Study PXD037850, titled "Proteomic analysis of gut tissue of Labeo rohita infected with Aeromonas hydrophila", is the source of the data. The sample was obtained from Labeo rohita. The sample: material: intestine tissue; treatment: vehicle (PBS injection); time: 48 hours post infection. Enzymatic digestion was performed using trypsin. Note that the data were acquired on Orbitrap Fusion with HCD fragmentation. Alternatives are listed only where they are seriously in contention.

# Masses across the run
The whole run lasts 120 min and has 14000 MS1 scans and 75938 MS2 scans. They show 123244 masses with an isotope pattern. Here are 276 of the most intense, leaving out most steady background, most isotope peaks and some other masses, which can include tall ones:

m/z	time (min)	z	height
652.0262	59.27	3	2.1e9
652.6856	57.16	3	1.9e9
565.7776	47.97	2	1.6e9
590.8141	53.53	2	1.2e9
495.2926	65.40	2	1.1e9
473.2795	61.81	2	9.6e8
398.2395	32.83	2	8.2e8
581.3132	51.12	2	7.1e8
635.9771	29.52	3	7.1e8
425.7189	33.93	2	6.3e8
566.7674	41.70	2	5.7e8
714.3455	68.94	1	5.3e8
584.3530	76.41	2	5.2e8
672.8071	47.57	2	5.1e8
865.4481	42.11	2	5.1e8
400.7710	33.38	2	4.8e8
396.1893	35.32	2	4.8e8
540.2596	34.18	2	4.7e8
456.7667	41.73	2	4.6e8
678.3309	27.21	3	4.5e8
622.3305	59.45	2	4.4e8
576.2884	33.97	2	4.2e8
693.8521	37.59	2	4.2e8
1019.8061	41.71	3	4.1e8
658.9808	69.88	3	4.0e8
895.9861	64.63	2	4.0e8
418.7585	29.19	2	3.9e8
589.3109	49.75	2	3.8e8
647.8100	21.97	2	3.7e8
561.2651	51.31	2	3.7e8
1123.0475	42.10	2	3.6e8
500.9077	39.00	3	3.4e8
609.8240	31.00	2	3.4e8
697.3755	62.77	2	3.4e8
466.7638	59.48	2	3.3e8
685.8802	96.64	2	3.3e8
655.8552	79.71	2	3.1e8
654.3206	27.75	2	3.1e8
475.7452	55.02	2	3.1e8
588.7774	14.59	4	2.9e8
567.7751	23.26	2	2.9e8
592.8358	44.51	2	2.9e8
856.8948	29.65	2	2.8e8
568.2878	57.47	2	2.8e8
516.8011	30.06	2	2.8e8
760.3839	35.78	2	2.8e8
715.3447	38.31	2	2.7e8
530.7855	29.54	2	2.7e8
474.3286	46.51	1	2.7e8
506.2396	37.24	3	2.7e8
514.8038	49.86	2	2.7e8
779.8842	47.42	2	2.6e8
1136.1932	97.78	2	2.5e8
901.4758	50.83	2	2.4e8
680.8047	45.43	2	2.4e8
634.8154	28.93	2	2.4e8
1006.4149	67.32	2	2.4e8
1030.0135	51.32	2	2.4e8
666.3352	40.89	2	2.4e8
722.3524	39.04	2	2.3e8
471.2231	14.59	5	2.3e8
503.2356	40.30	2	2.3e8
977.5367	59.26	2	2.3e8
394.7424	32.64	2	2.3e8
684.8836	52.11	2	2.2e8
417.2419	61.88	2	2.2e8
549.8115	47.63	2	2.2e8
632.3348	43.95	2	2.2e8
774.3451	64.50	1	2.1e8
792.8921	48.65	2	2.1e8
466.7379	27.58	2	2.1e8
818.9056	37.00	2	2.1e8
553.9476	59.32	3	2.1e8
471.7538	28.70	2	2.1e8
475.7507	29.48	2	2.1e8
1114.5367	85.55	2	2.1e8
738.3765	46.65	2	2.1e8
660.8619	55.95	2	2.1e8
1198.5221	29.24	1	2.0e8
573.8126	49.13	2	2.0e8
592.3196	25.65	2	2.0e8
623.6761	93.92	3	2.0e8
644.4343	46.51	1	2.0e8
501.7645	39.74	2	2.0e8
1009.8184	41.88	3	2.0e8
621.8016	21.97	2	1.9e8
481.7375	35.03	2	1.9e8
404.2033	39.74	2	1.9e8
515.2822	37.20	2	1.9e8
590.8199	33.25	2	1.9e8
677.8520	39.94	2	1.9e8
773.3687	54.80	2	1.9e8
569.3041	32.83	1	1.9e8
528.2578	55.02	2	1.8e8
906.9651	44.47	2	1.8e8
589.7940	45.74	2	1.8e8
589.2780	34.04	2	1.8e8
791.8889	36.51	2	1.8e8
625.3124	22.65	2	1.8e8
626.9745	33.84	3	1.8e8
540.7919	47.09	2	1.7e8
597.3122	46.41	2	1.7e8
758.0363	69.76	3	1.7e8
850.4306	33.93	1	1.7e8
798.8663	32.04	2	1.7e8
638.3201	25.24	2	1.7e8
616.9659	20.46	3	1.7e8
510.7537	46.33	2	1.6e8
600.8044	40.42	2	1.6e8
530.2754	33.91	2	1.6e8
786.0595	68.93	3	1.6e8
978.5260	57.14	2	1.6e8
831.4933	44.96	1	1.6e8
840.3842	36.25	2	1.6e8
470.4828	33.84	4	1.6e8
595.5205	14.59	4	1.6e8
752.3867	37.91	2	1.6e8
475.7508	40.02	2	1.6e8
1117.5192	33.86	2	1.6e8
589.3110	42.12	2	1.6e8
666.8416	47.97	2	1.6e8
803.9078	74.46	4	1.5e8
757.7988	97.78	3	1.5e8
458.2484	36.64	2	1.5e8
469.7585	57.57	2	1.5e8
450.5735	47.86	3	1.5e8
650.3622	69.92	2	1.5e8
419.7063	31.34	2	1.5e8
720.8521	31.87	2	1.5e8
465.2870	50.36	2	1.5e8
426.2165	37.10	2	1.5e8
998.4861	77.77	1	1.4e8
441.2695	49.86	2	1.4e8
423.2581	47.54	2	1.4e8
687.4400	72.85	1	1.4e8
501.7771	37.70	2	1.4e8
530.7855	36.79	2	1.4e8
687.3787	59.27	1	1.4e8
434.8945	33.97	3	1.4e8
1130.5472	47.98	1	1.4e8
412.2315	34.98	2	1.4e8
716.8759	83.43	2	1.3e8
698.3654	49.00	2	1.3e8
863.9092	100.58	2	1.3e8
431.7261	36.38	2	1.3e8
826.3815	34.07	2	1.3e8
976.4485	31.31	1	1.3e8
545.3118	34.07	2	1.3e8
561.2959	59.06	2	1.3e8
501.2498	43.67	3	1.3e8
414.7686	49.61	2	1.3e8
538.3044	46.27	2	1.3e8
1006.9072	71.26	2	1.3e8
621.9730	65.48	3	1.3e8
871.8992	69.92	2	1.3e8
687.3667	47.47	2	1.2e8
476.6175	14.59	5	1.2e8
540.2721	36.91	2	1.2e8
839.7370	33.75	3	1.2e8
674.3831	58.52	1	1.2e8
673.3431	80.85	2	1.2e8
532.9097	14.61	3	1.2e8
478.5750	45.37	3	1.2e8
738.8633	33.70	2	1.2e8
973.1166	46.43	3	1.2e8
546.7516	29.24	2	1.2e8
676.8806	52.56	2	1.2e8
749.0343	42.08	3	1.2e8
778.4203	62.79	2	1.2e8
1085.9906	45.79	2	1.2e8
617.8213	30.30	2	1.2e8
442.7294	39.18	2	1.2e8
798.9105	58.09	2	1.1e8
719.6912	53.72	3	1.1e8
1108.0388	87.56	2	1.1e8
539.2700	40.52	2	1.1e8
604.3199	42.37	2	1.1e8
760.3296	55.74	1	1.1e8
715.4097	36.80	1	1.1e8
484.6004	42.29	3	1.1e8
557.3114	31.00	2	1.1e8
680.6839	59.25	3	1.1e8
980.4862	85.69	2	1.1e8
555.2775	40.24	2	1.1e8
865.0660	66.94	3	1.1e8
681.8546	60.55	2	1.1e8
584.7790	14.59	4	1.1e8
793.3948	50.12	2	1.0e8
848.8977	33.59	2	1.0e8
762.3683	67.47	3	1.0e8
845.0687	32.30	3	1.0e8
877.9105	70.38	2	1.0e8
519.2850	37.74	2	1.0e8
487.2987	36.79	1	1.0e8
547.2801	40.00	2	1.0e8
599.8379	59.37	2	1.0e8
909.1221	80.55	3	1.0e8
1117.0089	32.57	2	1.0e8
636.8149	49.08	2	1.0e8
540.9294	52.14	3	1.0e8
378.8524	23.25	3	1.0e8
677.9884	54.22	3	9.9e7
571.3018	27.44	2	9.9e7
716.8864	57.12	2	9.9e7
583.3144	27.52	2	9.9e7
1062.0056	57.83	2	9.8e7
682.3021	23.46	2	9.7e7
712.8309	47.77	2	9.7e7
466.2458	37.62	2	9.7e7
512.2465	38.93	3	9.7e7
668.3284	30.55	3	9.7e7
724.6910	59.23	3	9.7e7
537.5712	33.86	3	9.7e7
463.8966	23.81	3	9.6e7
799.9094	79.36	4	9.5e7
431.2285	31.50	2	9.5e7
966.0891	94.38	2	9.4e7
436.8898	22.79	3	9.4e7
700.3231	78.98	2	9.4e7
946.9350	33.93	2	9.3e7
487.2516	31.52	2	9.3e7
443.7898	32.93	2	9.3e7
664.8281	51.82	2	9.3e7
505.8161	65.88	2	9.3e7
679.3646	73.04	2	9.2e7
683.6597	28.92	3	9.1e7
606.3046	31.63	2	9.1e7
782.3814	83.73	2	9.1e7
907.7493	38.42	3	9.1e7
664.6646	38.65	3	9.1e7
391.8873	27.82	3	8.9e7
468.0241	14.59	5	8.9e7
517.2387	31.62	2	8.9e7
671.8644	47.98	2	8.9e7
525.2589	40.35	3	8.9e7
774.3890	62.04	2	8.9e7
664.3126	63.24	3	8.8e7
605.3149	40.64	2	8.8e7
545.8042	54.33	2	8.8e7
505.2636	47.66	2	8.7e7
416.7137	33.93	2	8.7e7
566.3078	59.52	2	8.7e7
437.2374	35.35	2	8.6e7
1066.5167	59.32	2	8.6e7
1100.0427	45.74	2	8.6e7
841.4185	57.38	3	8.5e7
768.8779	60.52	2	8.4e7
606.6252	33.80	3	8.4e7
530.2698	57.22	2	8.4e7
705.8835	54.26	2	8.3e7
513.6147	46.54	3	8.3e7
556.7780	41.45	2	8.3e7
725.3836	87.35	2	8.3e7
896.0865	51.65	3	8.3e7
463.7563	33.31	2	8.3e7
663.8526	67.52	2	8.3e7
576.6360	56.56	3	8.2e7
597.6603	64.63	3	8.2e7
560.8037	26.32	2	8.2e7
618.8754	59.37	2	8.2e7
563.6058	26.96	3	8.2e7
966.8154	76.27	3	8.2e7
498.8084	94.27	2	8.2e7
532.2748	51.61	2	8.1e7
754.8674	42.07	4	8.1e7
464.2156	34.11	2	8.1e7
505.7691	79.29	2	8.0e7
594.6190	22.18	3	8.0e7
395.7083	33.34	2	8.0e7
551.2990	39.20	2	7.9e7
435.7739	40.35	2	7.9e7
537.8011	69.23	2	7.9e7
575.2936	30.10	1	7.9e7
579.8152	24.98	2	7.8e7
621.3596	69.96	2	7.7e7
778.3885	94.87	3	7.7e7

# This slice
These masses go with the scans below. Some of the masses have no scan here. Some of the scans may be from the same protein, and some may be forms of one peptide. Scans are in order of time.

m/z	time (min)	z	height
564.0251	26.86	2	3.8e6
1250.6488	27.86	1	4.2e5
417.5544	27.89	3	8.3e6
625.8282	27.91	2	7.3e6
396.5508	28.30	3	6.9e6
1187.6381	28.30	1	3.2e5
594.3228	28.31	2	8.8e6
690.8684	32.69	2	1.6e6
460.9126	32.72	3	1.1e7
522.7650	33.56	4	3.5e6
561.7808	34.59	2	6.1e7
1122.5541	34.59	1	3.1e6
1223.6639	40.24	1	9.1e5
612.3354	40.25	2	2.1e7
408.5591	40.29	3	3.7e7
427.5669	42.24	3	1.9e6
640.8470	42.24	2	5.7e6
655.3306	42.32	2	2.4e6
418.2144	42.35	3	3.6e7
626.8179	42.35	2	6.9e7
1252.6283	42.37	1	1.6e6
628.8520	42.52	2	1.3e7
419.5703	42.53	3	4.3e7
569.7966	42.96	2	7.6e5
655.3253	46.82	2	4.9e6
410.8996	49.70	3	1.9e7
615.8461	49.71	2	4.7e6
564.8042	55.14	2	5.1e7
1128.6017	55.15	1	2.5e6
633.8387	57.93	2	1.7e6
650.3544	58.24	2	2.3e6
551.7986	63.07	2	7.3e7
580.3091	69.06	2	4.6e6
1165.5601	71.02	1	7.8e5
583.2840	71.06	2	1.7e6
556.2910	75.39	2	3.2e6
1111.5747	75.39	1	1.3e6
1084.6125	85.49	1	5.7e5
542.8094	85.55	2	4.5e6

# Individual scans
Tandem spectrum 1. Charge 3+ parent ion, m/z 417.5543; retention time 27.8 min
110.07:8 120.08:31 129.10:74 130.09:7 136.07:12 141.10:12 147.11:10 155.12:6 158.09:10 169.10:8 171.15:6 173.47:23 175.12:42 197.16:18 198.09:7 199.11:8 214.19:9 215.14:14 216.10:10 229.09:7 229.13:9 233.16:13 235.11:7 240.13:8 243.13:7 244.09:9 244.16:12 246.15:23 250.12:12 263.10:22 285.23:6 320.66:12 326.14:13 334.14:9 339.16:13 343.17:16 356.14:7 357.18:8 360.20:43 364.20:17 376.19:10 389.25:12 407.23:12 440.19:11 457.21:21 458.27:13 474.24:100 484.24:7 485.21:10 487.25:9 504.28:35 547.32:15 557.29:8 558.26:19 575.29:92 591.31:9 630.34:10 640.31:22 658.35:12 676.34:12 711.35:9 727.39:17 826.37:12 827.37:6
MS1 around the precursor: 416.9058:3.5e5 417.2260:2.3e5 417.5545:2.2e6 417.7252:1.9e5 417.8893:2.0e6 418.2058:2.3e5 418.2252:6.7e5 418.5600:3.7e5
Peak assignments: 175.12 y1; 246.15 y2; 360.20 y3; 474.24 y4; 575.29 y5; 389.25 b3; 504.28 b4; 158.09 y1-NH3; 229.13 y2-NH3; 343.17 y3-NH3; 457.21 y4-NH3; 558.26 y5-NH3; 658.35 b6-H2O; 214.19 a2; 198.09 internal TN-H2O; 216.10 internal TN; 229.09 internal NN; 235.11 internal FD-CO; 263.10 internal FD; 334.14 internal FDA; 376.19 internal IFD; 120.08 F immonium
Top candidate: KIFDATTNNAR
Assignment confidence: confident, 99%
Alternatives: none close
From: Type I cytoskeletal 18 (ROHU_030168, A0A498L7I0)

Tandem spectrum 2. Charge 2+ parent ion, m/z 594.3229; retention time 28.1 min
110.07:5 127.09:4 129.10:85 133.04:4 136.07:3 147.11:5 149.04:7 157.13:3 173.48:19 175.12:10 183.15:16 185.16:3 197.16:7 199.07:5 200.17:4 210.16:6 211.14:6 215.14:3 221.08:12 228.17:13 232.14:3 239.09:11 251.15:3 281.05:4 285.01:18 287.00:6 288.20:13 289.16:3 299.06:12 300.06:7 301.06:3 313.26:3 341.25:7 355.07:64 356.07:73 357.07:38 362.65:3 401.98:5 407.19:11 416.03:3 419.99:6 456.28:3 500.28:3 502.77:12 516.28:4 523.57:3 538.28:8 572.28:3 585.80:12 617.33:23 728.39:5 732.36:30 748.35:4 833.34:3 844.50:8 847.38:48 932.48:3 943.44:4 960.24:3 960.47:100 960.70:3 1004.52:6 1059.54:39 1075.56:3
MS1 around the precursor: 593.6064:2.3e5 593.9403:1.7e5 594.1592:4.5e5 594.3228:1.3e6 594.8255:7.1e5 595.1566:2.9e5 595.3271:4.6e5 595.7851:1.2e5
Peak assignments: 175.12 y1; 289.16 y2; 516.28 y4; 617.33 y5; 732.36 y6; 847.38 y7; 960.47 y8; 1059.54 y9; 228.17 b2; 341.25 b3; 456.28 b4; 943.44 y8-NH3; 210.16 b2-H2O; 211.14 b2-NH3; 200.17 a2; 313.26 a3; 585.80 prec-NH3++
Top candidate: KVIDDTNLNR
Assignment confidence: confident, 99%
Alternatives: none close
From: Type I cytoskeletal 18 (ROHU_030168, A0A498L7I0)

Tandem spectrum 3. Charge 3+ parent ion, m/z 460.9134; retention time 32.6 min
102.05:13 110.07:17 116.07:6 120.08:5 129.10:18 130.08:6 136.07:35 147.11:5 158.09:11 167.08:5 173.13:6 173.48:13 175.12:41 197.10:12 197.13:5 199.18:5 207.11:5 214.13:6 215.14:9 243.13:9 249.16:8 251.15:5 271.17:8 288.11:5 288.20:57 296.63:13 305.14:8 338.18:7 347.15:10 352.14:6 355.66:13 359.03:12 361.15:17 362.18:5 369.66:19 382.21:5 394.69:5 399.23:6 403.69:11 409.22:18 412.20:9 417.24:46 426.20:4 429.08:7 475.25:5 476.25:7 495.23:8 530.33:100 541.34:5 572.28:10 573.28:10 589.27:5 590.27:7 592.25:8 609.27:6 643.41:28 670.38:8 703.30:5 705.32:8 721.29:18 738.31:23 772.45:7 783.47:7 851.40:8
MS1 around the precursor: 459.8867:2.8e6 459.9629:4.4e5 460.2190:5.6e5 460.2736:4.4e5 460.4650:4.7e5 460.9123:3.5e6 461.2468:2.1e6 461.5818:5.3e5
Peak assignments: 175.12 y1; 288.20 y2; 417.24 y3; 530.33 y4; 643.41 y5; 772.45 y6; 495.23 b4; 609.27 b5; 305.14 b5++; 738.31 b6; 369.66 b6++; 851.40 b7; 426.20 b7++; 158.09 y1-NH3; 271.17 y2-NH3; 399.23 y3-H2O; 592.25 b5-NH3; 296.63 b5-NH3++; 721.29 b6-NH3; 361.15 b6-NH3++; 215.14 internal EI-CO; 243.13 internal EI; 102.05 E immonium; 110.07 H immonium
Top candidate: KNHDNEIIELR
Assignment confidence: confident, 99%
Alternatives: none close
From: Type I cytoskeletal 18 (ROHU_030168, A0A498L7I0)

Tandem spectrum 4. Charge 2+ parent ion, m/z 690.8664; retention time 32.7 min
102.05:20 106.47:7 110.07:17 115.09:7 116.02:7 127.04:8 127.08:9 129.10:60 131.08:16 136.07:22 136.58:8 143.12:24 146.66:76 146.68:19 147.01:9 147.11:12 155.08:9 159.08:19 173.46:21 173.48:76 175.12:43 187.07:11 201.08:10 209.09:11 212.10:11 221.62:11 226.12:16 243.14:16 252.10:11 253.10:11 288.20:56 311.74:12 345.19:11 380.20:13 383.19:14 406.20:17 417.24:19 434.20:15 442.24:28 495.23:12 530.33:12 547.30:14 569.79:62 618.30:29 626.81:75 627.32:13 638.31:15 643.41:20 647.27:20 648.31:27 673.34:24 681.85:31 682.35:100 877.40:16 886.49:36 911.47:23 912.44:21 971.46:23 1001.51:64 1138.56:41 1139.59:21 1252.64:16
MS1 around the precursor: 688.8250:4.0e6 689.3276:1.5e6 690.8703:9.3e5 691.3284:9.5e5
Same neutral mass as scan 3, at another charge and at about the same time. Recurring here: that scan's b4, y1, y2, y3, y4 and y5.
Peak assignments: 175.12 y1; 288.20 y2; 417.24 y3; 530.33 y4; 643.41 y5; 886.49 y7; 1001.51 y8; 1138.56 y9; 569.79 y9++; 1252.64 y10; 626.81 y10++; 243.14 b2; 380.20 b3; 495.23 b4; 618.30 y10-NH3++; 226.12 b2-NH3; 681.85 prec-H2O++; 682.35 prec-NH3++; 102.05 E immonium; 110.07 H immonium
Top candidate: KNHDNEIIELR
Assignment confidence: confident, 99%
Alternatives: none close
From: Type I cytoskeletal 18 (ROHU_030168, A0A498L7I0)

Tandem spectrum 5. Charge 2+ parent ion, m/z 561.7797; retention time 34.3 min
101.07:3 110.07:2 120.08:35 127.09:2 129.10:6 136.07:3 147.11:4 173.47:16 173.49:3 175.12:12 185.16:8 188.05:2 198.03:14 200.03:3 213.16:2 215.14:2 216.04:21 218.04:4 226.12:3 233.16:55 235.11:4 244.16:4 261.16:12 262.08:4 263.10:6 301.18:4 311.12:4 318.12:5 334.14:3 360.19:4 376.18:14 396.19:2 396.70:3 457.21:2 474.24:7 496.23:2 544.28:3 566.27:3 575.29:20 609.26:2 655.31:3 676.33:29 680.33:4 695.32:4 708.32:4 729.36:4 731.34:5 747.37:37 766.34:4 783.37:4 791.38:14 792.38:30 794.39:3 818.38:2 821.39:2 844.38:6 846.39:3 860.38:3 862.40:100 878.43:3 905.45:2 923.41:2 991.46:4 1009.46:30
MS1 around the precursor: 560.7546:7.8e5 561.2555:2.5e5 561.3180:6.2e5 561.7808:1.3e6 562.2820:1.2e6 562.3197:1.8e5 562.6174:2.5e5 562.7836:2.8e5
Against scan 1, the neutral mass is about 128.10 Da lighter. Recurring here: scan 1's y1, y3, y4 and y5. Shifted by that mass: that scan's b3 to 261.16 (b2 here), b4 to 376.18 (b3 here).
Peak assignments: 175.12 y1; 360.19 y3; 474.24 y4; 575.29 y5; 676.33 y6; 747.37 y7; 862.40 y8; 1009.46 y9; 261.16 b2; 376.18 b3; 457.21 y4-NH3; 729.36 y7-H2O; 844.38 y8-H2O; 991.46 y9-H2O; 496.23 y9-H2O++; 233.16 a2; 235.11 internal FD-CO; 263.10 internal FD; 334.14 internal FDA; 120.08 F immonium
Top candidate: IFDATTNNAR
Assignment confidence: confident, 99%
Alternatives: none close
From: Type I cytoskeletal 18 (ROHU_030168, A0A498L7I0)

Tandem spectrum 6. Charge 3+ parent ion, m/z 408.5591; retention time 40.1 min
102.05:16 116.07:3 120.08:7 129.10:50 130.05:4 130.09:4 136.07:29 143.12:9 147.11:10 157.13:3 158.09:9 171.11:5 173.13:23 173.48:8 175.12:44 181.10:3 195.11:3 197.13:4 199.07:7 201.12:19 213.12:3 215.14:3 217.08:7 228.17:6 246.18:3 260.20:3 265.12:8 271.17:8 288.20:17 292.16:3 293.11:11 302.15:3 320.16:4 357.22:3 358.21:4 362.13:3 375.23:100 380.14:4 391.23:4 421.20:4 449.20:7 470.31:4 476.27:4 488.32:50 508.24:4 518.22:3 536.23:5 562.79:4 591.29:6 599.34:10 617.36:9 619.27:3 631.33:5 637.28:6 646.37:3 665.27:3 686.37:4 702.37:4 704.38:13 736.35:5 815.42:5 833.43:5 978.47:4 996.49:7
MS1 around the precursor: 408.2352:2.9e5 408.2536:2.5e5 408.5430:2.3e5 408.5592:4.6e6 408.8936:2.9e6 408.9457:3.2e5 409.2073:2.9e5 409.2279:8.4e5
Peak assignments: 175.12 y1; 288.20 y2; 375.23 y3; 488.32 y4; 617.36 y5; 704.38 y6; 833.43 y7; 996.49 y8; 562.79 y9++; 228.17 b2; 391.23 b3; 736.35 b6; 158.09 y1-NH3; 271.17 y2-NH3; 357.22 y3-H2O; 358.21 y3-NH3; 470.31 y4-H2O; 599.34 y5-H2O; 686.37 y6-H2O; 815.42 y7-H2O; 978.47 y8-H2O; 173.13 internal LS-CO; 199.07 internal ES-H2O; 201.12 internal LS; 217.08 internal ES; 265.12 internal YE-CO; 292.16 internal KY; 293.11 internal YE; 362.13 internal YES-H2O; 380.14 internal YES; 421.20 internal KYE; 508.24 internal KYES; 102.05 E immonium; 136.07 Y immonium
Top candidate: VKYESELSIR
Assignment confidence: confident, 99%
Alternatives: none close
From: Type I cytoskeletal 18 (ROHU_030168, A0A498L7I0)

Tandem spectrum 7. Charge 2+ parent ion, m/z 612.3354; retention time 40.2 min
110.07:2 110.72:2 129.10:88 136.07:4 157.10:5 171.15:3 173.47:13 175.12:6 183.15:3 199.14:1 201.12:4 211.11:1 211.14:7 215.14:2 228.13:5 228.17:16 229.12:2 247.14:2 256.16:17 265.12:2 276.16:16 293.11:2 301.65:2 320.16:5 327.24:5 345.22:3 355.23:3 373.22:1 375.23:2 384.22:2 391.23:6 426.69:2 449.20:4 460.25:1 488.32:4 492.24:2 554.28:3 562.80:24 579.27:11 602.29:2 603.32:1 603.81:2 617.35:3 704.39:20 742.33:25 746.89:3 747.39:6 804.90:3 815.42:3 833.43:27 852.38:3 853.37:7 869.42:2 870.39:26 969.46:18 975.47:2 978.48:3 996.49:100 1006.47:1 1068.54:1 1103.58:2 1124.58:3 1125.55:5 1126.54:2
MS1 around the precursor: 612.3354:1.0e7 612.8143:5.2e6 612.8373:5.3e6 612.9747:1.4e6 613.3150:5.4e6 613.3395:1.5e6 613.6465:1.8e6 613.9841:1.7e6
Same neutral mass as scan 6, at another charge and at about the same time. The peaks in common include scan 6's y1, y3, y4, y5, y6, y7, y8 and y9++.
Peak assignments: 175.12 y1; 375.23 y3; 488.32 y4; 617.35 y5; 704.39 y6; 833.43 y7; 996.49 y8; 1124.58 y9; 562.80 y9++; 228.17 b2; 391.23 b3; 815.42 y7-H2O; 978.48 y8-H2O; 554.28 y9-NH3++; 211.14 b2-NH3; 373.22 b3-H2O; 603.32 prec-H2O++; 603.81 prec-NH3++; 201.12 internal LS; 265.12 internal YE-CO; 293.11 internal YE; 136.07 Y immonium
Top candidate: VKYESELSIR
Assignment confidence: confident, 99%
Alternatives: none close
From: Type I cytoskeletal 18 (ROHU_030168, A0A498L7I0)

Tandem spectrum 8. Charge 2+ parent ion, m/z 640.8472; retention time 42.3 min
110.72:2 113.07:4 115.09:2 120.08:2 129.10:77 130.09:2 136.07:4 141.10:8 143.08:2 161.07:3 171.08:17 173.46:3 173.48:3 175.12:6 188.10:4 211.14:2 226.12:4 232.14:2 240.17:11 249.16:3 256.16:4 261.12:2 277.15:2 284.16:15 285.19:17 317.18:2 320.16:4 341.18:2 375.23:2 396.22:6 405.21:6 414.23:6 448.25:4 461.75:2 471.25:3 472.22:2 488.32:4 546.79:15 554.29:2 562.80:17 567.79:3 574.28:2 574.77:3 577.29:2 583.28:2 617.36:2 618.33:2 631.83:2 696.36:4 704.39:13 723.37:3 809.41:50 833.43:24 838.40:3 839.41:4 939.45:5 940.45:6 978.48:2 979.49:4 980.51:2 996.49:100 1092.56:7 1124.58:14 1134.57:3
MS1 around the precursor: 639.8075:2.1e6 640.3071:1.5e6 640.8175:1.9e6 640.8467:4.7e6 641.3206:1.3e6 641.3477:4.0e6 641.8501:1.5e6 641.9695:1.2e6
Compared with scan 7, the neutral mass is about 57.02 Da heavier. Recurring here: scan 7's y3, y4, y5, y6, y7, y8, y9 and y9++. Shifted by that mass: scan 7's b2 to 285.19, b3 to 448.25.
Peak assignments: 175.12 y1; 375.23 y3; 488.32 y4; 617.36 y5; 704.39 y6; 833.43 y7; 996.49 y8; 1124.58 y9; 562.80 y9++; 285.19 b2; 448.25 b3; 577.29 b4; 978.48 y8-H2O; 554.29 y9-NH3++; 129.10 a1; 136.07 Y immonium
Top candidate: [Carbamidomethyl]-VKYESELSIR
Assignment confidence: probable, 85%
Alternatives: none close
From: Type I cytoskeletal 18 (ROHU_030168, A0A498L7I0)

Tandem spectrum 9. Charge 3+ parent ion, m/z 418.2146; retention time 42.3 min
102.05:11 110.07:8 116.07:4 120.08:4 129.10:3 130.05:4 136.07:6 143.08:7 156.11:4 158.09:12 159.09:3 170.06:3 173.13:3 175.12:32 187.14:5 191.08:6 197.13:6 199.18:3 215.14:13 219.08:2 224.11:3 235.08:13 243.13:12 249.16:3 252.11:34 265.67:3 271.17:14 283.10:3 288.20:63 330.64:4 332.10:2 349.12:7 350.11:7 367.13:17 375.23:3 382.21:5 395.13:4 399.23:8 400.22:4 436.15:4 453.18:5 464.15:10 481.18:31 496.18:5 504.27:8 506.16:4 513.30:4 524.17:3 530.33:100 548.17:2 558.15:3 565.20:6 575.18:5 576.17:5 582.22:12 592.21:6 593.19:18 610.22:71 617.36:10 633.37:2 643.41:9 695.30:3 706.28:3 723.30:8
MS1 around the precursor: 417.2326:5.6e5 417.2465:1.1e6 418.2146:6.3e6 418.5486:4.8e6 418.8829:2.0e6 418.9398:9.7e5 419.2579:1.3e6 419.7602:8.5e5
Relative to scan 4, the neutral mass is about 128.10 Da lighter. Shared peaks include that scan's y1, y2, y4 and y5. Moved by the same mass: that scan's b3 to 252.11 (b2 here), b4 to 367.13 (b3 here).
Peak assignments: 175.12 y1; 288.20 y2; 530.33 y4; 265.67 y4++; 643.41 y5; 252.11 b2; 367.13 b3; 481.18 b4; 610.22 b5; 723.30 b6; 158.09 y1-NH3; 271.17 y2-NH3; 399.23 y3-H2O; 400.22 y3-NH3; 513.30 y4-NH3; 235.08 b2-NH3; 349.12 b3-H2O; 350.11 b3-NH3; 464.15 b4-NH3; 592.21 b5-H2O; 593.19 b5-NH3; 706.28 b6-NH3; 224.11 a2; 453.18 a4; 582.22 a5; 695.30 a6; 215.14 internal EI-CO; 243.13 internal EI; 496.18 internal HDNE; 102.05 E immonium; 110.07 H immonium
Top candidate: NHDNEIIELR
Assignment confidence: confident, 99%
Alternatives: none close
From: Type I cytoskeletal 18 (ROHU_030168, A0A498L7I0)

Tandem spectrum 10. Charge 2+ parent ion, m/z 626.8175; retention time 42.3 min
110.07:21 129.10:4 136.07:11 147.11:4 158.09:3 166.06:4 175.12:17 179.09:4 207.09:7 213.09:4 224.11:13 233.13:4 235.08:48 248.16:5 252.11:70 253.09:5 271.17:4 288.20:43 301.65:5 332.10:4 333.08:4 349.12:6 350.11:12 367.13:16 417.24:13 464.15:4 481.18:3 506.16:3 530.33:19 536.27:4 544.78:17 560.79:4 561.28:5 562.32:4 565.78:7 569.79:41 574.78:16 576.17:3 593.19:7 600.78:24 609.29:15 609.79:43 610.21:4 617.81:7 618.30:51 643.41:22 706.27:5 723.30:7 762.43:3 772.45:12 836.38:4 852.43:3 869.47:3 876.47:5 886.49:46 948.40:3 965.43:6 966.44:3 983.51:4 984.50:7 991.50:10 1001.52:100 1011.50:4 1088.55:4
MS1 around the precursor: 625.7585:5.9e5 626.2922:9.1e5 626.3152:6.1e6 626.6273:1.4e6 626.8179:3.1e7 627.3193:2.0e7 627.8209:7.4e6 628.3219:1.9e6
The same neutral mass as scan 9, at another charge and at about the same time. The peaks in common include that scan's b2, b3, b4, b6, y1, y2, y4 and y5.
Peak assignments: 175.12 y1; 288.20 y2; 417.24 y3; 530.33 y4; 643.41 y5; 772.45 y6; 886.49 y7; 1001.52 y8; 569.79 y9++; 252.11 b2; 367.13 b3; 481.18 b4; 723.30 b6; 836.38 b7; 965.43 b8; 158.09 y1-NH3; 271.17 y2-NH3; 869.47 y7-NH3; 983.51 y8-H2O; 984.50 y8-NH3; 560.79 y9-H2O++; 561.28 y9-NH3++; 235.08 b2-NH3; 349.12 b3-H2O; 350.11 b3-NH3; 464.15 b4-NH3; 593.19 b5-NH3; 706.27 b6-NH3; 948.40 b8-NH3; 224.11 a2; 617.81 prec-H2O++; 618.30 prec-NH3++; 253.09 internal HD; 110.07 H immonium
Top candidate: NHDNEIIELR
Assignment confidence: confident, 99%
Alternatives: none close
From: Type I cytoskeletal 18 (ROHU_030168, A0A498L7I0)

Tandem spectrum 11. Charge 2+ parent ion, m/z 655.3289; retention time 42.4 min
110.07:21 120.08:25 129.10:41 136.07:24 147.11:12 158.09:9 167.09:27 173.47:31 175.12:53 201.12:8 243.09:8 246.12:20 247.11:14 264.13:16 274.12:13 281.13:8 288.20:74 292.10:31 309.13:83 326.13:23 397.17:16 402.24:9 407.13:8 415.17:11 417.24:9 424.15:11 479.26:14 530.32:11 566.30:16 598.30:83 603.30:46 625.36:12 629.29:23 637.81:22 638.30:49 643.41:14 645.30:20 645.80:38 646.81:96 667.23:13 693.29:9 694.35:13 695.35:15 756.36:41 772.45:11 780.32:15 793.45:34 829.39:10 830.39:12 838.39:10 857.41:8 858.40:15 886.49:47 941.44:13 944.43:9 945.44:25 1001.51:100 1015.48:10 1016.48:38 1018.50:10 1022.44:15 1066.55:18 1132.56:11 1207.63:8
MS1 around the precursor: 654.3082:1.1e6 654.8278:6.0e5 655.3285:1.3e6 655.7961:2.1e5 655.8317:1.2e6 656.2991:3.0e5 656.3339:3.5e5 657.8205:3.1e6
Compared with scan 9, the neutral mass is about 57.02 Da heavier. Shared peaks include that scan's y1, y2, y4 and y5. Moved by the same mass: that scan's b2 to 309.13, b3 to 424.15, b5 to 667.23, b6 to 780.32.
Peak assignments: 175.12 y1; 288.20 y2; 417.24 y3; 530.32 y4; 643.41 y5; 772.45 y6; 886.49 y7; 1001.51 y8; 598.30 y9++; 309.13 b2; 424.15 b3; 667.23 b5; 780.32 b6; 1022.44 b8; 158.09 y1-NH3; 292.10 b2-NH3; 407.13 b3-NH3; 281.13 a2; 646.81 prec-NH3++; 110.07 H immonium
Top candidate: NH[Carbamidomethyl]DNEIIELR
Assignment confidence: likely, 70%
Alternatives: none close
From: Type I cytoskeletal 18 (ROHU_030168, A0A498L7I0), if the peptide is right

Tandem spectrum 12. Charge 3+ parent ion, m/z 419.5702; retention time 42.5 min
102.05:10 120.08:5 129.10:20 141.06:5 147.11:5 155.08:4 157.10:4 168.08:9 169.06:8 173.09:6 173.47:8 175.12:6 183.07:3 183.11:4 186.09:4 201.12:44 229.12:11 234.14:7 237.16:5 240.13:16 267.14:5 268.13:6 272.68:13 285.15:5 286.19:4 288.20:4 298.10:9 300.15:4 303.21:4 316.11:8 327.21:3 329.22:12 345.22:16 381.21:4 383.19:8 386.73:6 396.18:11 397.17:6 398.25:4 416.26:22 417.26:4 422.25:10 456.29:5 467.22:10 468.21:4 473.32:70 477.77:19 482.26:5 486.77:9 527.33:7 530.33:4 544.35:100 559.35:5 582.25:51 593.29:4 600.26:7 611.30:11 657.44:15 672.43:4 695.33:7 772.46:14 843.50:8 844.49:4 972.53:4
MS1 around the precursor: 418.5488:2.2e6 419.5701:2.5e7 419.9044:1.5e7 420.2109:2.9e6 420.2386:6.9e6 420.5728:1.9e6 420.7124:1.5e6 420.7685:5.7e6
Peak assignments: 147.11 y1; 303.21 y2; 473.32 y4; 237.16 y4++; 544.35 y5; 272.68 y5++; 657.44 y6; 329.22 y6++; 772.46 y7; 386.73 y7++; 843.50 y8; 422.25 y8++; 486.77 y9++; 186.09 b2; 285.15 b3; 600.26 b6; 129.10 y1-H2O; 286.19 y2-NH3; 456.29 y4-NH3; 527.33 y5-NH3; 477.77 y9-H2O++; 168.08 b2-H2O; 169.06 b2-NH3; 267.14 b3-H2O; 268.13 b3-NH3; 396.18 b4-H2O; 397.17 b4-NH3; 467.22 b5-H2O; 582.25 b6-H2O; 695.33 b7-H2O; 157.10 internal GV; 201.12 internal VE-CO; 229.12 internal VE; 298.10 internal EAD-H2O; 300.15 internal VEA; 316.11 internal EAD; 327.21 internal GLR; 398.25 internal AGLR; 102.05 E immonium
Top candidate: QGVEADIAGLRK
Assignment confidence: confident, 99%
Alternatives: none close
From: Type I cytoskeletal 18 (ROHU_030168, A0A498L7I0)

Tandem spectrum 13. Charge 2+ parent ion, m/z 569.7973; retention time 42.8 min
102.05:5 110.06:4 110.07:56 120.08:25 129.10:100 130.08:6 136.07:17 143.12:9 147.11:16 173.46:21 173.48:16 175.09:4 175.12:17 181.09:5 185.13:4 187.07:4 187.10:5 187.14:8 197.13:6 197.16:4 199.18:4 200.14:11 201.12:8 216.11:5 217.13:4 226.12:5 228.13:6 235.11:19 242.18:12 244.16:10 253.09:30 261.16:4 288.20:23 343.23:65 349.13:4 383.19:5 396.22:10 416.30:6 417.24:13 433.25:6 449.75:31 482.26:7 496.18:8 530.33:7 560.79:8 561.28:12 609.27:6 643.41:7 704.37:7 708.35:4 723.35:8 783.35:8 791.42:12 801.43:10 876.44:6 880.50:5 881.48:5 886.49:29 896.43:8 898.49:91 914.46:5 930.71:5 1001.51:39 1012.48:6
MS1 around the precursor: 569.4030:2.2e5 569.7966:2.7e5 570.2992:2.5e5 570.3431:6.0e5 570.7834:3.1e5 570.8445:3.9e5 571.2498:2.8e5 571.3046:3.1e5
Relative to scan 10, this peptide measures about 114.04 Da lighter. Recurring here: that scan's y1, y2, y3, y4, y5, y7 and y8. Moved by the same mass: that scan's b3 to 253.09 (b2 here).
Peak assignments: 175.12 y1; 288.20 y2; 417.24 y3; 530.33 y4; 643.41 y5; 886.49 y7; 1001.51 y8; 253.09 b2; 496.18 b4; 349.13 b3-H2O; 560.79 prec-H2O++; 561.28 prec-NH3++; 102.05 E immonium; 110.07 H immonium
Top candidate: HDNEIIELR
Assignment confidence: confident, 99%
Alternatives: none close
From: Type I cytoskeletal 18 (ROHU_030168, A0A498L7I0)

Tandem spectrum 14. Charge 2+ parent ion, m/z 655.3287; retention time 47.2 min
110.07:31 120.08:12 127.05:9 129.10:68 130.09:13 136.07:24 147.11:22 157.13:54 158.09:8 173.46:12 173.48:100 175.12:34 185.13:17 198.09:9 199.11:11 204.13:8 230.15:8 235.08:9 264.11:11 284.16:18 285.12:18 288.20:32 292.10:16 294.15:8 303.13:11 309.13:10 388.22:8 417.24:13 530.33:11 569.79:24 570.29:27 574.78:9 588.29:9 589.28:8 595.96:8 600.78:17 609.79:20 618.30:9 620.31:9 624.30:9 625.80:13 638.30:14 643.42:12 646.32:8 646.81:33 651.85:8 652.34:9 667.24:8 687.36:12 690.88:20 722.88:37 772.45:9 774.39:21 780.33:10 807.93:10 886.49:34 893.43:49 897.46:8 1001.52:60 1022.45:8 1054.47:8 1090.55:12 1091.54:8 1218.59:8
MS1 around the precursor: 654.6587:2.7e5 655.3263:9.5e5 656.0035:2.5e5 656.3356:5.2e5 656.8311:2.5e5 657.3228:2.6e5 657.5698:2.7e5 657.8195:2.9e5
Compared with scan 9, the neutral mass is about 57.02 Da heavier. The peaks in common include that scan's y1, y2, y4 and y5. Moved by the same mass: that scan's b2 to 309.13, b5 to 667.24, b6 to 780.33.
Peak assignments: 175.12 y1; 288.20 y2; 417.24 y3; 530.33 y4; 643.42 y5; 772.45 y6; 886.49 y7; 1001.52 y8; 569.79 y9++; 309.13 b2; 667.24 b5; 780.33 b6; 1022.45 b8; 158.09 y1-NH3; 292.10 b2-NH3; 646.32 prec-H2O++; 646.81 prec-NH3++; 110.07 H immonium; 570.29 y9++ iso1
Top candidate: [Carbamidomethyl]-NHDNEIIELR
Assignment confidence: likely, 80%
Alternatives: NH[Carbamidomethyl]DNEIIELR, unlikely, 5%
From: Type I cytoskeletal 18 (ROHU_030168, A0A498L7I0)

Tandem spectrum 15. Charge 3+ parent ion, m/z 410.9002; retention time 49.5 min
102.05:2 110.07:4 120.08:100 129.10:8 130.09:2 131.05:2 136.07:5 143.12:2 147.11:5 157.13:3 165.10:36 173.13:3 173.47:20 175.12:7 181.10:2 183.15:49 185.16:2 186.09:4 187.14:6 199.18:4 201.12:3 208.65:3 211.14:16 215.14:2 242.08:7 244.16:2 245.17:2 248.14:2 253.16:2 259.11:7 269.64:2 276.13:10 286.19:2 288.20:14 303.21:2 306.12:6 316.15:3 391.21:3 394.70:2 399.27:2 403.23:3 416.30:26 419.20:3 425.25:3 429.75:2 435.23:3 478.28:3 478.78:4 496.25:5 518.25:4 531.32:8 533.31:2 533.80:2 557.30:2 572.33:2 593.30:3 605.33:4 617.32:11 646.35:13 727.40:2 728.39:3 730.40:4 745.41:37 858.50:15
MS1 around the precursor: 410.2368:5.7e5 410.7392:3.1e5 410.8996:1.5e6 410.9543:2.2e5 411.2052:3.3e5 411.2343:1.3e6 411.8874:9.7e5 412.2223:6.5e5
Peak assignments: 147.11 y1; 303.21 y2; 416.30 y3; 208.65 y3++; 531.32 y4; 646.35 y5; 745.41 y6; 858.50 y7; 429.75 y7++; 478.28 y8++; 276.13 b2; 129.10 y1-H2O; 130.09 y1-NH3; 286.19 y2-NH3; 399.27 y3-NH3; 727.40 y6-H2O; 728.39 y6-NH3; 533.80 y9-NH3++; 259.11 b2-NH3; 248.14 a2; 183.15 internal PI-CO; 211.14 internal PI; 120.08 F immonium; 478.78 y8++ iso1
Top candidate: FQPIVDDLRK
Assignment confidence: confident, 99%
Alternatives: none close
From: Type I cytoskeletal 18 (ROHU_030168, A0A498L7I0)

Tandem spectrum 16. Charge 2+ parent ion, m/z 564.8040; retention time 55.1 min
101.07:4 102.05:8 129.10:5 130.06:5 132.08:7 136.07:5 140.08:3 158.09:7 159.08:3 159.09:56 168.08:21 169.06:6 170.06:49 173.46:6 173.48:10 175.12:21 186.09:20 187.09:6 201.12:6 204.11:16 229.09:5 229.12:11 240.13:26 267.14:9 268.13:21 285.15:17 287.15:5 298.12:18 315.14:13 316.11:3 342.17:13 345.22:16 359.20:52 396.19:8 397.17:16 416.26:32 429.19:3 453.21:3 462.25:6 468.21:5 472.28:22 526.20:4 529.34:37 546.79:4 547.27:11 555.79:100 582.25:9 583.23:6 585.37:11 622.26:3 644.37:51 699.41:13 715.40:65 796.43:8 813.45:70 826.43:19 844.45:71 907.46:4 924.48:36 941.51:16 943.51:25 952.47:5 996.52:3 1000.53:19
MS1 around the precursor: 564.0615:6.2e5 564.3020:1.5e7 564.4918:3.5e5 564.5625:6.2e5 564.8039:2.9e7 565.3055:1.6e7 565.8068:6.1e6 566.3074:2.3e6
Against scan 12, the neutral mass is about 128.10 Da lighter. Shared peaks include scan 12's b2 and b3. Shifted by that mass: scan 12's y2 to 175.12 (y1 here), y4 to 345.22 (y3 here), y5 to 416.26 (y4 here), y6 to 529.34 (y5 here), y7 to 644.37 (y6 here).
Peak assignments: 175.12 y1; 345.22 y3; 416.26 y4; 529.34 y5; 644.37 y6; 715.40 y7; 844.45 y8; 943.51 y9; 1000.53 y10; 186.09 b2; 285.15 b3; 826.43 y8-H2O; 168.08 b2-H2O; 169.06 b2-NH3; 267.14 b3-H2O; 268.13 b3-NH3; 396.19 b4-H2O; 397.17 b4-NH3; 468.21 b5-NH3; 582.25 b6-H2O; 583.23 b6-NH3; 101.07 a1; 158.09 a2; 555.79 prec-H2O++; 201.12 internal VE-CO; 229.12 internal VE; 316.11 internal EAD; 102.05 E immonium
Top candidate: QGVEADIAGLR
Assignment confidence: confident, 99%
Alternatives: none close
From: Type I cytoskeletal 18 (ROHU_030168, A0A498L7I0)
Apparently also in the isolation window: WQNNLLPSR (2+, m/z 564.30): 315.14 b2; 359.20 y3; 429.19 b3; 472.28 y4; 585.37 y5; 699.41 y6; 813.45 y7; 941.51 y8

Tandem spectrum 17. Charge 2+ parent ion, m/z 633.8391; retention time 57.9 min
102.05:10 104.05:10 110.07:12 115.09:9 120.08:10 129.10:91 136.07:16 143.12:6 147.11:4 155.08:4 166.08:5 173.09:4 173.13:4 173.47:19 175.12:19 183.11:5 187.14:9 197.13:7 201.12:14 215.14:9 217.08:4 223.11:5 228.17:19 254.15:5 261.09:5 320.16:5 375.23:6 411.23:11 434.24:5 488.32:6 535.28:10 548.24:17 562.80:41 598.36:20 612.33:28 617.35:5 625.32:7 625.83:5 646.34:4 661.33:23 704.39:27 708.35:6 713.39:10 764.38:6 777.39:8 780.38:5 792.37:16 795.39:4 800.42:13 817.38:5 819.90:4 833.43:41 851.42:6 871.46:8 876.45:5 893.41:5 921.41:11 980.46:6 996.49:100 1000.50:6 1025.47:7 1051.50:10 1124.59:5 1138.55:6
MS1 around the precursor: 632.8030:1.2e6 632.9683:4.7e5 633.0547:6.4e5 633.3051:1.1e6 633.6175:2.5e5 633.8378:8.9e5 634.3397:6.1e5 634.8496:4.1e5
Against scan 8, the neutral mass is about 14.02 Da lighter. The peaks in common include scan 8's y3, y4, y5, y6, y7, y8, y9 and y9++. Shifted by that mass: scan 8's b3 to 434.24.
Peak assignments: 175.12 y1; 375.23 y3; 488.32 y4; 617.35 y5; 704.39 y6; 833.43 y7; 996.49 y8; 1124.59 y9; 562.80 y9++; 434.24 b3; 254.15 b2-NH3; 115.09 a1; 625.32 prec-NH3++; 102.05 E immonium; 136.07 Y immonium
Top candidate: [Carbamyl]-VKYESELSIR
Assignment confidence: probable, 90%
Alternatives: none close
From: Type I cytoskeletal 18 (ROHU_030168, A0A498L7I0)

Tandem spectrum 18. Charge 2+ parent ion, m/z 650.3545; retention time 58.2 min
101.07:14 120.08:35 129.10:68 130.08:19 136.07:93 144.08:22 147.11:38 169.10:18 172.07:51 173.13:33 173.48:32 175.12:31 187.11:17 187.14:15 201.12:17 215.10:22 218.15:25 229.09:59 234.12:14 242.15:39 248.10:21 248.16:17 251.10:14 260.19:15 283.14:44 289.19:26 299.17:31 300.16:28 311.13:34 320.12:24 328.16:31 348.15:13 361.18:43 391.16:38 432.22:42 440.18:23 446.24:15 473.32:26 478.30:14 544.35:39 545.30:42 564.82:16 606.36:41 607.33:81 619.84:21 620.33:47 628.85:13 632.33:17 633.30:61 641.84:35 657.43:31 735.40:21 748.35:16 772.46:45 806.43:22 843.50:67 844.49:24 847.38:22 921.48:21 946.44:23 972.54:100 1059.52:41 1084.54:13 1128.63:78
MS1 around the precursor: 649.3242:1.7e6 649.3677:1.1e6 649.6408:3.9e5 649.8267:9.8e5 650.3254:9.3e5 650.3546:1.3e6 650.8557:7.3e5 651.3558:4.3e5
Against scan 12, this peptide measures about 43.01 Da heavier. The peaks in common include that scan's y1, y4, y5, y6, y7 and y8. Shifted by that mass: that scan's b2 to 229.09, b3 to 328.16.
Peak assignments: 147.11 y1; 473.32 y4; 544.35 y5; 657.43 y6; 772.46 y7; 843.50 y8; 972.54 y9; 1128.63 y11; 564.82 y11++; 172.07 b1; 229.09 b2; 328.16 b3; 129.10 y1-H2O; 130.08 y1-NH3; 311.13 b3-NH3; 440.18 b4-NH3; 144.08 a1; 300.16 a3; 641.84 prec-NH3++; 242.15 internal IAG; 101.07 Q immonium
Top candidate: [Carbamyl]-QGVEADIAGLRK
Assignment confidence: probable, 90%
Alternatives: none close
From: Type I cytoskeletal 18 (ROHU_030168, A0A498L7I0)

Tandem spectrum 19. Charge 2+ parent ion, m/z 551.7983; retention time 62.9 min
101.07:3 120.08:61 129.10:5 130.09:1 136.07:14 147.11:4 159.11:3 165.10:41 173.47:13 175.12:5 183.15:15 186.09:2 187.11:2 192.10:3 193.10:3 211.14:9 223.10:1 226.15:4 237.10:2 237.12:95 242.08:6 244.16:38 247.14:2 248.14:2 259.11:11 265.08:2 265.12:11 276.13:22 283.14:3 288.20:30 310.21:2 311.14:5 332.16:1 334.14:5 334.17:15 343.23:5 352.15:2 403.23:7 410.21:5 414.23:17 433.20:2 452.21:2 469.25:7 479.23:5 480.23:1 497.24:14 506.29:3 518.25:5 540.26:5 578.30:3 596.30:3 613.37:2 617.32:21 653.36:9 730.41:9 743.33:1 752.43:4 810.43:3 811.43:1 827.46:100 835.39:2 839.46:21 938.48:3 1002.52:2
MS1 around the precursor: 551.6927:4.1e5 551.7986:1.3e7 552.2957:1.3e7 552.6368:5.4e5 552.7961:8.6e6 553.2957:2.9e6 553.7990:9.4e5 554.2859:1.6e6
Compared with scan 15, the neutral mass is about 128.10 Da lighter. Recurring here: scan 15's b2. Moved by the same mass: that scan's y2 to 175.12 (y1 here), y3 to 288.20 (y2 here), y4 to 403.23 (y3 here), y5 to 518.25 (y4 here), y6 to 617.32 (y5 here).
Peak assignments: 175.12 y1; 288.20 y2; 403.23 y3; 518.25 y4; 617.32 y5; 730.41 y6; 827.46 y7; 414.23 y7++; 276.13 b2; 810.43 y7-NH3; 259.11 b2-NH3; 469.25 b4-NH3; 248.14 a2; 183.15 internal PI-CO; 211.14 internal PI; 310.21 internal PIV; 540.26 internal PIVDD; 101.07 Q immonium; 120.08 F immonium
Top candidate: FQPIVDDLR
Assignment confidence: confident, 99%
Alternatives: none close
From: Type I cytoskeletal 18 (ROHU_030168, A0A498L7I0)

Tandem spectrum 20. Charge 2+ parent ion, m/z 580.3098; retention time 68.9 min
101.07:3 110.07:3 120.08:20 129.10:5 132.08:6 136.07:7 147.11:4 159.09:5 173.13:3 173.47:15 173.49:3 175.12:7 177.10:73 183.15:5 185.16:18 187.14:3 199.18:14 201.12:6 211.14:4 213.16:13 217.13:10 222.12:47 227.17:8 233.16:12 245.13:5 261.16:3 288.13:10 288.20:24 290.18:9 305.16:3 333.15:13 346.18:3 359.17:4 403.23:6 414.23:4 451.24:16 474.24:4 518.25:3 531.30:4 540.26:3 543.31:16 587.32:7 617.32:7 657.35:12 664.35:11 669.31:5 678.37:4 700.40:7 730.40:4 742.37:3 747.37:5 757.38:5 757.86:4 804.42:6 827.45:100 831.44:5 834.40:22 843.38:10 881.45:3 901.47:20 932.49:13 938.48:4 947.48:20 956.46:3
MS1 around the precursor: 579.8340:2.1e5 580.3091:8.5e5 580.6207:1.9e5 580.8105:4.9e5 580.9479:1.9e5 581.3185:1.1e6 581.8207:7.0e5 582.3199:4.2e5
Compared with scan 19, this peptide measures about 57.02 Da heavier. Recurring here: scan 19's y1, y2, y3, y4, y5, y6, y7 and y7++. Moved by the same mass: scan 19's b2 to 333.15.
Peak assignments: 175.12 y1; 288.20 y2; 403.23 y3; 518.25 y4; 617.32 y5; 730.40 y6; 827.45 y7; 414.23 y7++; 333.15 b2; 757.38 b6; 938.48 y8-NH3; 177.10 a1; 305.16 a2; 540.26 internal PIVDD; 101.07 Q immonium; 120.08 F immonium
Top candidate: [Carbamidomethyl]-FQPIVDDLR
Assignment confidence: likely, 70%
Alternatives: none close
From: Type I cytoskeletal 18 (ROHU_030168, A0A498L7I0), if the peptide is right

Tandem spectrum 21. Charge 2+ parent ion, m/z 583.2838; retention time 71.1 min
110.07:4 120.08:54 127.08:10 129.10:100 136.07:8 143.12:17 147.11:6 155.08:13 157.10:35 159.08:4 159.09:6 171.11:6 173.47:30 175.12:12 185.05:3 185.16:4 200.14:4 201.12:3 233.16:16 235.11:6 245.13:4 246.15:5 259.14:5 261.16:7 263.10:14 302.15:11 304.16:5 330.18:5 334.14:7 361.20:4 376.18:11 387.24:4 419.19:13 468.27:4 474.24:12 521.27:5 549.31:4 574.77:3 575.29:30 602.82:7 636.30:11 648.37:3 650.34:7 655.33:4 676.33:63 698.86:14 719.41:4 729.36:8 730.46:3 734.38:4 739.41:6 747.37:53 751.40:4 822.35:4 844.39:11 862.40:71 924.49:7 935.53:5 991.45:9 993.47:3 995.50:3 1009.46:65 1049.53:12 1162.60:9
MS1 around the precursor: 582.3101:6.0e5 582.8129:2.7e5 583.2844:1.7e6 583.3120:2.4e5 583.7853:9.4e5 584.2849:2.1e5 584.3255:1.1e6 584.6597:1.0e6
Relative to scan 5, this peptide measures about 43.01 Da heavier. Shared peaks include that scan's y1, y4, y5, y6, y7, y8 and y9. Moved by the same mass: scan 5's b2 to 304.16, b3 to 419.19.
Peak assignments: 175.12 y1; 246.15 y2; 474.24 y4; 575.29 y5; 676.33 y6; 747.37 y7; 862.40 y8; 1009.46 y9; 157.10 b1; 304.16 b2; 419.19 b3; 729.36 y7-H2O; 844.39 y8-H2O; 129.10 a1; 263.10 internal FD; 334.14 internal FDA; 120.08 F immonium
Top candidate: [Carbamyl]-IFDATTNNAR
Assignment confidence: probable, 85%
Alternatives: none close
From: Type I cytoskeletal 18 (ROHU_030168, A0A498L7I0)

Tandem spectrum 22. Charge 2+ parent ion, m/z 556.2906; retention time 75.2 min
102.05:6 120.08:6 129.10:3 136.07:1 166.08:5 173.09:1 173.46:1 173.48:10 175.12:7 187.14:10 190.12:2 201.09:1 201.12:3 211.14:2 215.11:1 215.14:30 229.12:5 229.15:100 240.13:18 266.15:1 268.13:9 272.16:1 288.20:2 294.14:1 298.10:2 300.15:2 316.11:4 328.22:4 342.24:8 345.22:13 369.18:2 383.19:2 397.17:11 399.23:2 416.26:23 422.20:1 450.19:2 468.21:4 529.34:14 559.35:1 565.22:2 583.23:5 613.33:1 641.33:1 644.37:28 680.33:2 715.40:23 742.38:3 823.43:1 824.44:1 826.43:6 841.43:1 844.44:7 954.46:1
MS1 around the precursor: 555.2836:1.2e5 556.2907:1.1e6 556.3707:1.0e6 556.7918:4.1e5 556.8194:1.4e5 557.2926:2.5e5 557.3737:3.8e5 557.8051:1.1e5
Against scan 16, the neutral mass is about 17.03 Da lighter. Shared peaks include scan 16's y1, y3, y4, y5, y6, y7 and y8. Shifted by that mass: that scan's b3 to 268.13.
Peak assignments: 175.12 y1; 288.20 y2; 345.22 y3; 416.26 y4; 529.34 y5; 644.37 y6; 715.40 y7; 844.44 y8; 268.13 b3; 397.17 b4; 468.21 b5; 583.23 b6; 399.23 y4-NH3; 826.43 y8-H2O; 450.19 b5-H2O; 565.22 b6-H2O; 240.13 a3; 369.18 a4; 173.09 internal EA-CO; 201.09 internal EA; 201.12 internal VE-CO; 229.12 internal VE; 298.10 internal EAD-H2O; 300.15 internal VEA; 316.11 internal EAD; 102.05 E immonium
Top candidate: [Gln->pyro-Glu]-QGVEADIAGLR
Assignment confidence: confident, 99%
Alternatives: none close
From: Type I cytoskeletal 18 (ROHU_030168, A0A498L7I0)

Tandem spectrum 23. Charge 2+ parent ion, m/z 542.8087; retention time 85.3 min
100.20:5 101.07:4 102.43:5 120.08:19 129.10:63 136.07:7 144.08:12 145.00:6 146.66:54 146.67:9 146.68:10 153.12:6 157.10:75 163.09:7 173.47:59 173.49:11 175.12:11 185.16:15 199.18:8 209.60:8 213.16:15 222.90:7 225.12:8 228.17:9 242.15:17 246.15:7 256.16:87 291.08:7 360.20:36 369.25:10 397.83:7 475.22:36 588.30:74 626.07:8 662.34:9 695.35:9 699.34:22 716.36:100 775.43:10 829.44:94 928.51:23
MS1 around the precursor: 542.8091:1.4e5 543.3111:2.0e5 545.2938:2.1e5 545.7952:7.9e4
Peak assignments: 175.12 y1; 246.15 y2; 360.20 y3; 475.22 y4; 588.30 y5; 716.36 y6; 829.44 y7; 928.51 y8; 157.10 b1; 256.16 b2; 369.25 b3; 699.34 y6-NH3; 129.10 a1; 228.17 a2; 185.16 internal VL-CO; 213.16 internal VL; 242.15 internal LQ; 101.07 Q immonium
Top candidate: [Carbamyl]-LVLQIDNAR
Assignment confidence: probable, 90%
Alternatives: none close
From: Type I cytoskeletal 18 (ROHU_030168, A0A498L7I0)

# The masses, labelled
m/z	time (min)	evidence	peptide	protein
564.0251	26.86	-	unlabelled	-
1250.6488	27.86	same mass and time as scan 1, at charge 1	KIFDATTNNAR	Type I cytoskeletal 18 (A0A498L7I0)
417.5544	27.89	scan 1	KIFDATTNNAR	Type I cytoskeletal 18 (A0A498L7I0)
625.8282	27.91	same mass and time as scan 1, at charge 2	KIFDATTNNAR	Type I cytoskeletal 18 (A0A498L7I0)
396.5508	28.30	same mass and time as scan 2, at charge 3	KVIDDTNLNR	Type I cytoskeletal 18 (A0A498L7I0)
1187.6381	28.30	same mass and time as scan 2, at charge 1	KVIDDTNLNR	Type I cytoskeletal 18 (A0A498L7I0)
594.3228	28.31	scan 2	KVIDDTNLNR	Type I cytoskeletal 18 (A0A498L7I0)
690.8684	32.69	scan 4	KNHDNEIIELR	Type I cytoskeletal 18 (A0A498L7I0)
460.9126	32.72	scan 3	KNHDNEIIELR	Type I cytoskeletal 18 (A0A498L7I0)
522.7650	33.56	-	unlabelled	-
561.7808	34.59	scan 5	IFDATTNNAR	Type I cytoskeletal 18 (A0A498L7I0)
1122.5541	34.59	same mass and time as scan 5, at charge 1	IFDATTNNAR	Type I cytoskeletal 18 (A0A498L7I0)
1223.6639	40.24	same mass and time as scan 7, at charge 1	VKYESELSIR	Type I cytoskeletal 18 (A0A498L7I0)
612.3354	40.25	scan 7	VKYESELSIR	Type I cytoskeletal 18 (A0A498L7I0)
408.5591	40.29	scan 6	VKYESELSIR	Type I cytoskeletal 18 (A0A498L7I0)
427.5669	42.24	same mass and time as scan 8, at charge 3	[Carbamidomethyl]-VKYESELSIR	Type I cytoskeletal 18 (A0A498L7I0)
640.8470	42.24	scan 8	[Carbamidomethyl]-VKYESELSIR	Type I cytoskeletal 18 (A0A498L7I0)
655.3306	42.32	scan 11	NH[Carbamidomethyl]DNEIIELR (uncertain)	Type I cytoskeletal 18 (A0A498L7I0), if the peptide is right
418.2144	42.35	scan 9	NHDNEIIELR	Type I cytoskeletal 18 (A0A498L7I0)
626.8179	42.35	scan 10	NHDNEIIELR	Type I cytoskeletal 18 (A0A498L7I0)
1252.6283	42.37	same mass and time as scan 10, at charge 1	NHDNEIIELR	Type I cytoskeletal 18 (A0A498L7I0)
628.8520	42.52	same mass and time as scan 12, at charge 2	QGVEADIAGLRK	Type I cytoskeletal 18 (A0A498L7I0)
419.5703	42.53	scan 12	QGVEADIAGLRK	Type I cytoskeletal 18 (A0A498L7I0)
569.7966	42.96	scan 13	HDNEIIELR	Type I cytoskeletal 18 (A0A498L7I0)
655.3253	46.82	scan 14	[Carbamidomethyl]-NHDNEIIELR (site uncertain)	Type I cytoskeletal 18 (A0A498L7I0)
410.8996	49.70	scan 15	FQPIVDDLRK	Type I cytoskeletal 18 (A0A498L7I0)
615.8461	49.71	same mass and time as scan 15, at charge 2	FQPIVDDLRK	Type I cytoskeletal 18 (A0A498L7I0)
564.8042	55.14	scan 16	QGVEADIAGLR	Type I cytoskeletal 18 (A0A498L7I0)
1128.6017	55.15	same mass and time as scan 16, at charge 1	QGVEADIAGLR	Type I cytoskeletal 18 (A0A498L7I0)
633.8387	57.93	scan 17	[Carbamyl]-VKYESELSIR	Type I cytoskeletal 18 (A0A498L7I0)
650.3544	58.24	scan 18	[Carbamyl]-QGVEADIAGLRK	Type I cytoskeletal 18 (A0A498L7I0)
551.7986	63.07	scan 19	FQPIVDDLR	Type I cytoskeletal 18 (A0A498L7I0)
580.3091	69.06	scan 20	[Carbamidomethyl]-FQPIVDDLR (uncertain)	Type I cytoskeletal 18 (A0A498L7I0), if the peptide is right
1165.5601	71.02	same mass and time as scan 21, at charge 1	[Carbamyl]-IFDATTNNAR	Type I cytoskeletal 18 (A0A498L7I0)
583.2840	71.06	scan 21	[Carbamyl]-IFDATTNNAR	Type I cytoskeletal 18 (A0A498L7I0)
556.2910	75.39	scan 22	[Gln->pyro-Glu]-QGVEADIAGLR	Type I cytoskeletal 18 (A0A498L7I0)
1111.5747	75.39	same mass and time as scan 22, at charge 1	[Gln->pyro-Glu]-QGVEADIAGLR	Type I cytoskeletal 18 (A0A498L7I0)
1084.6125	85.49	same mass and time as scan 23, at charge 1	[Carbamyl]-LVLQIDNAR	Type I cytoskeletal 18 (A0A498L7I0)
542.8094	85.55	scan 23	[Carbamyl]-LVLQIDNAR	Type I cytoskeletal 18 (A0A498L7I0)

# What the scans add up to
- Scans 1, 2, 3, 4, 5, 6, 7, 8, 9, 10, 12, 13, 14, 15, 16, 17, 18, 19, 21, 22 and 23: 12 peptides of Type I cytoskeletal 18 (ROHU_030168, A0A498L7I0). These scans cover residues 136-165, 173-203 and 222-232 of its 434 residues. Scans 11 and 20 may belong here too.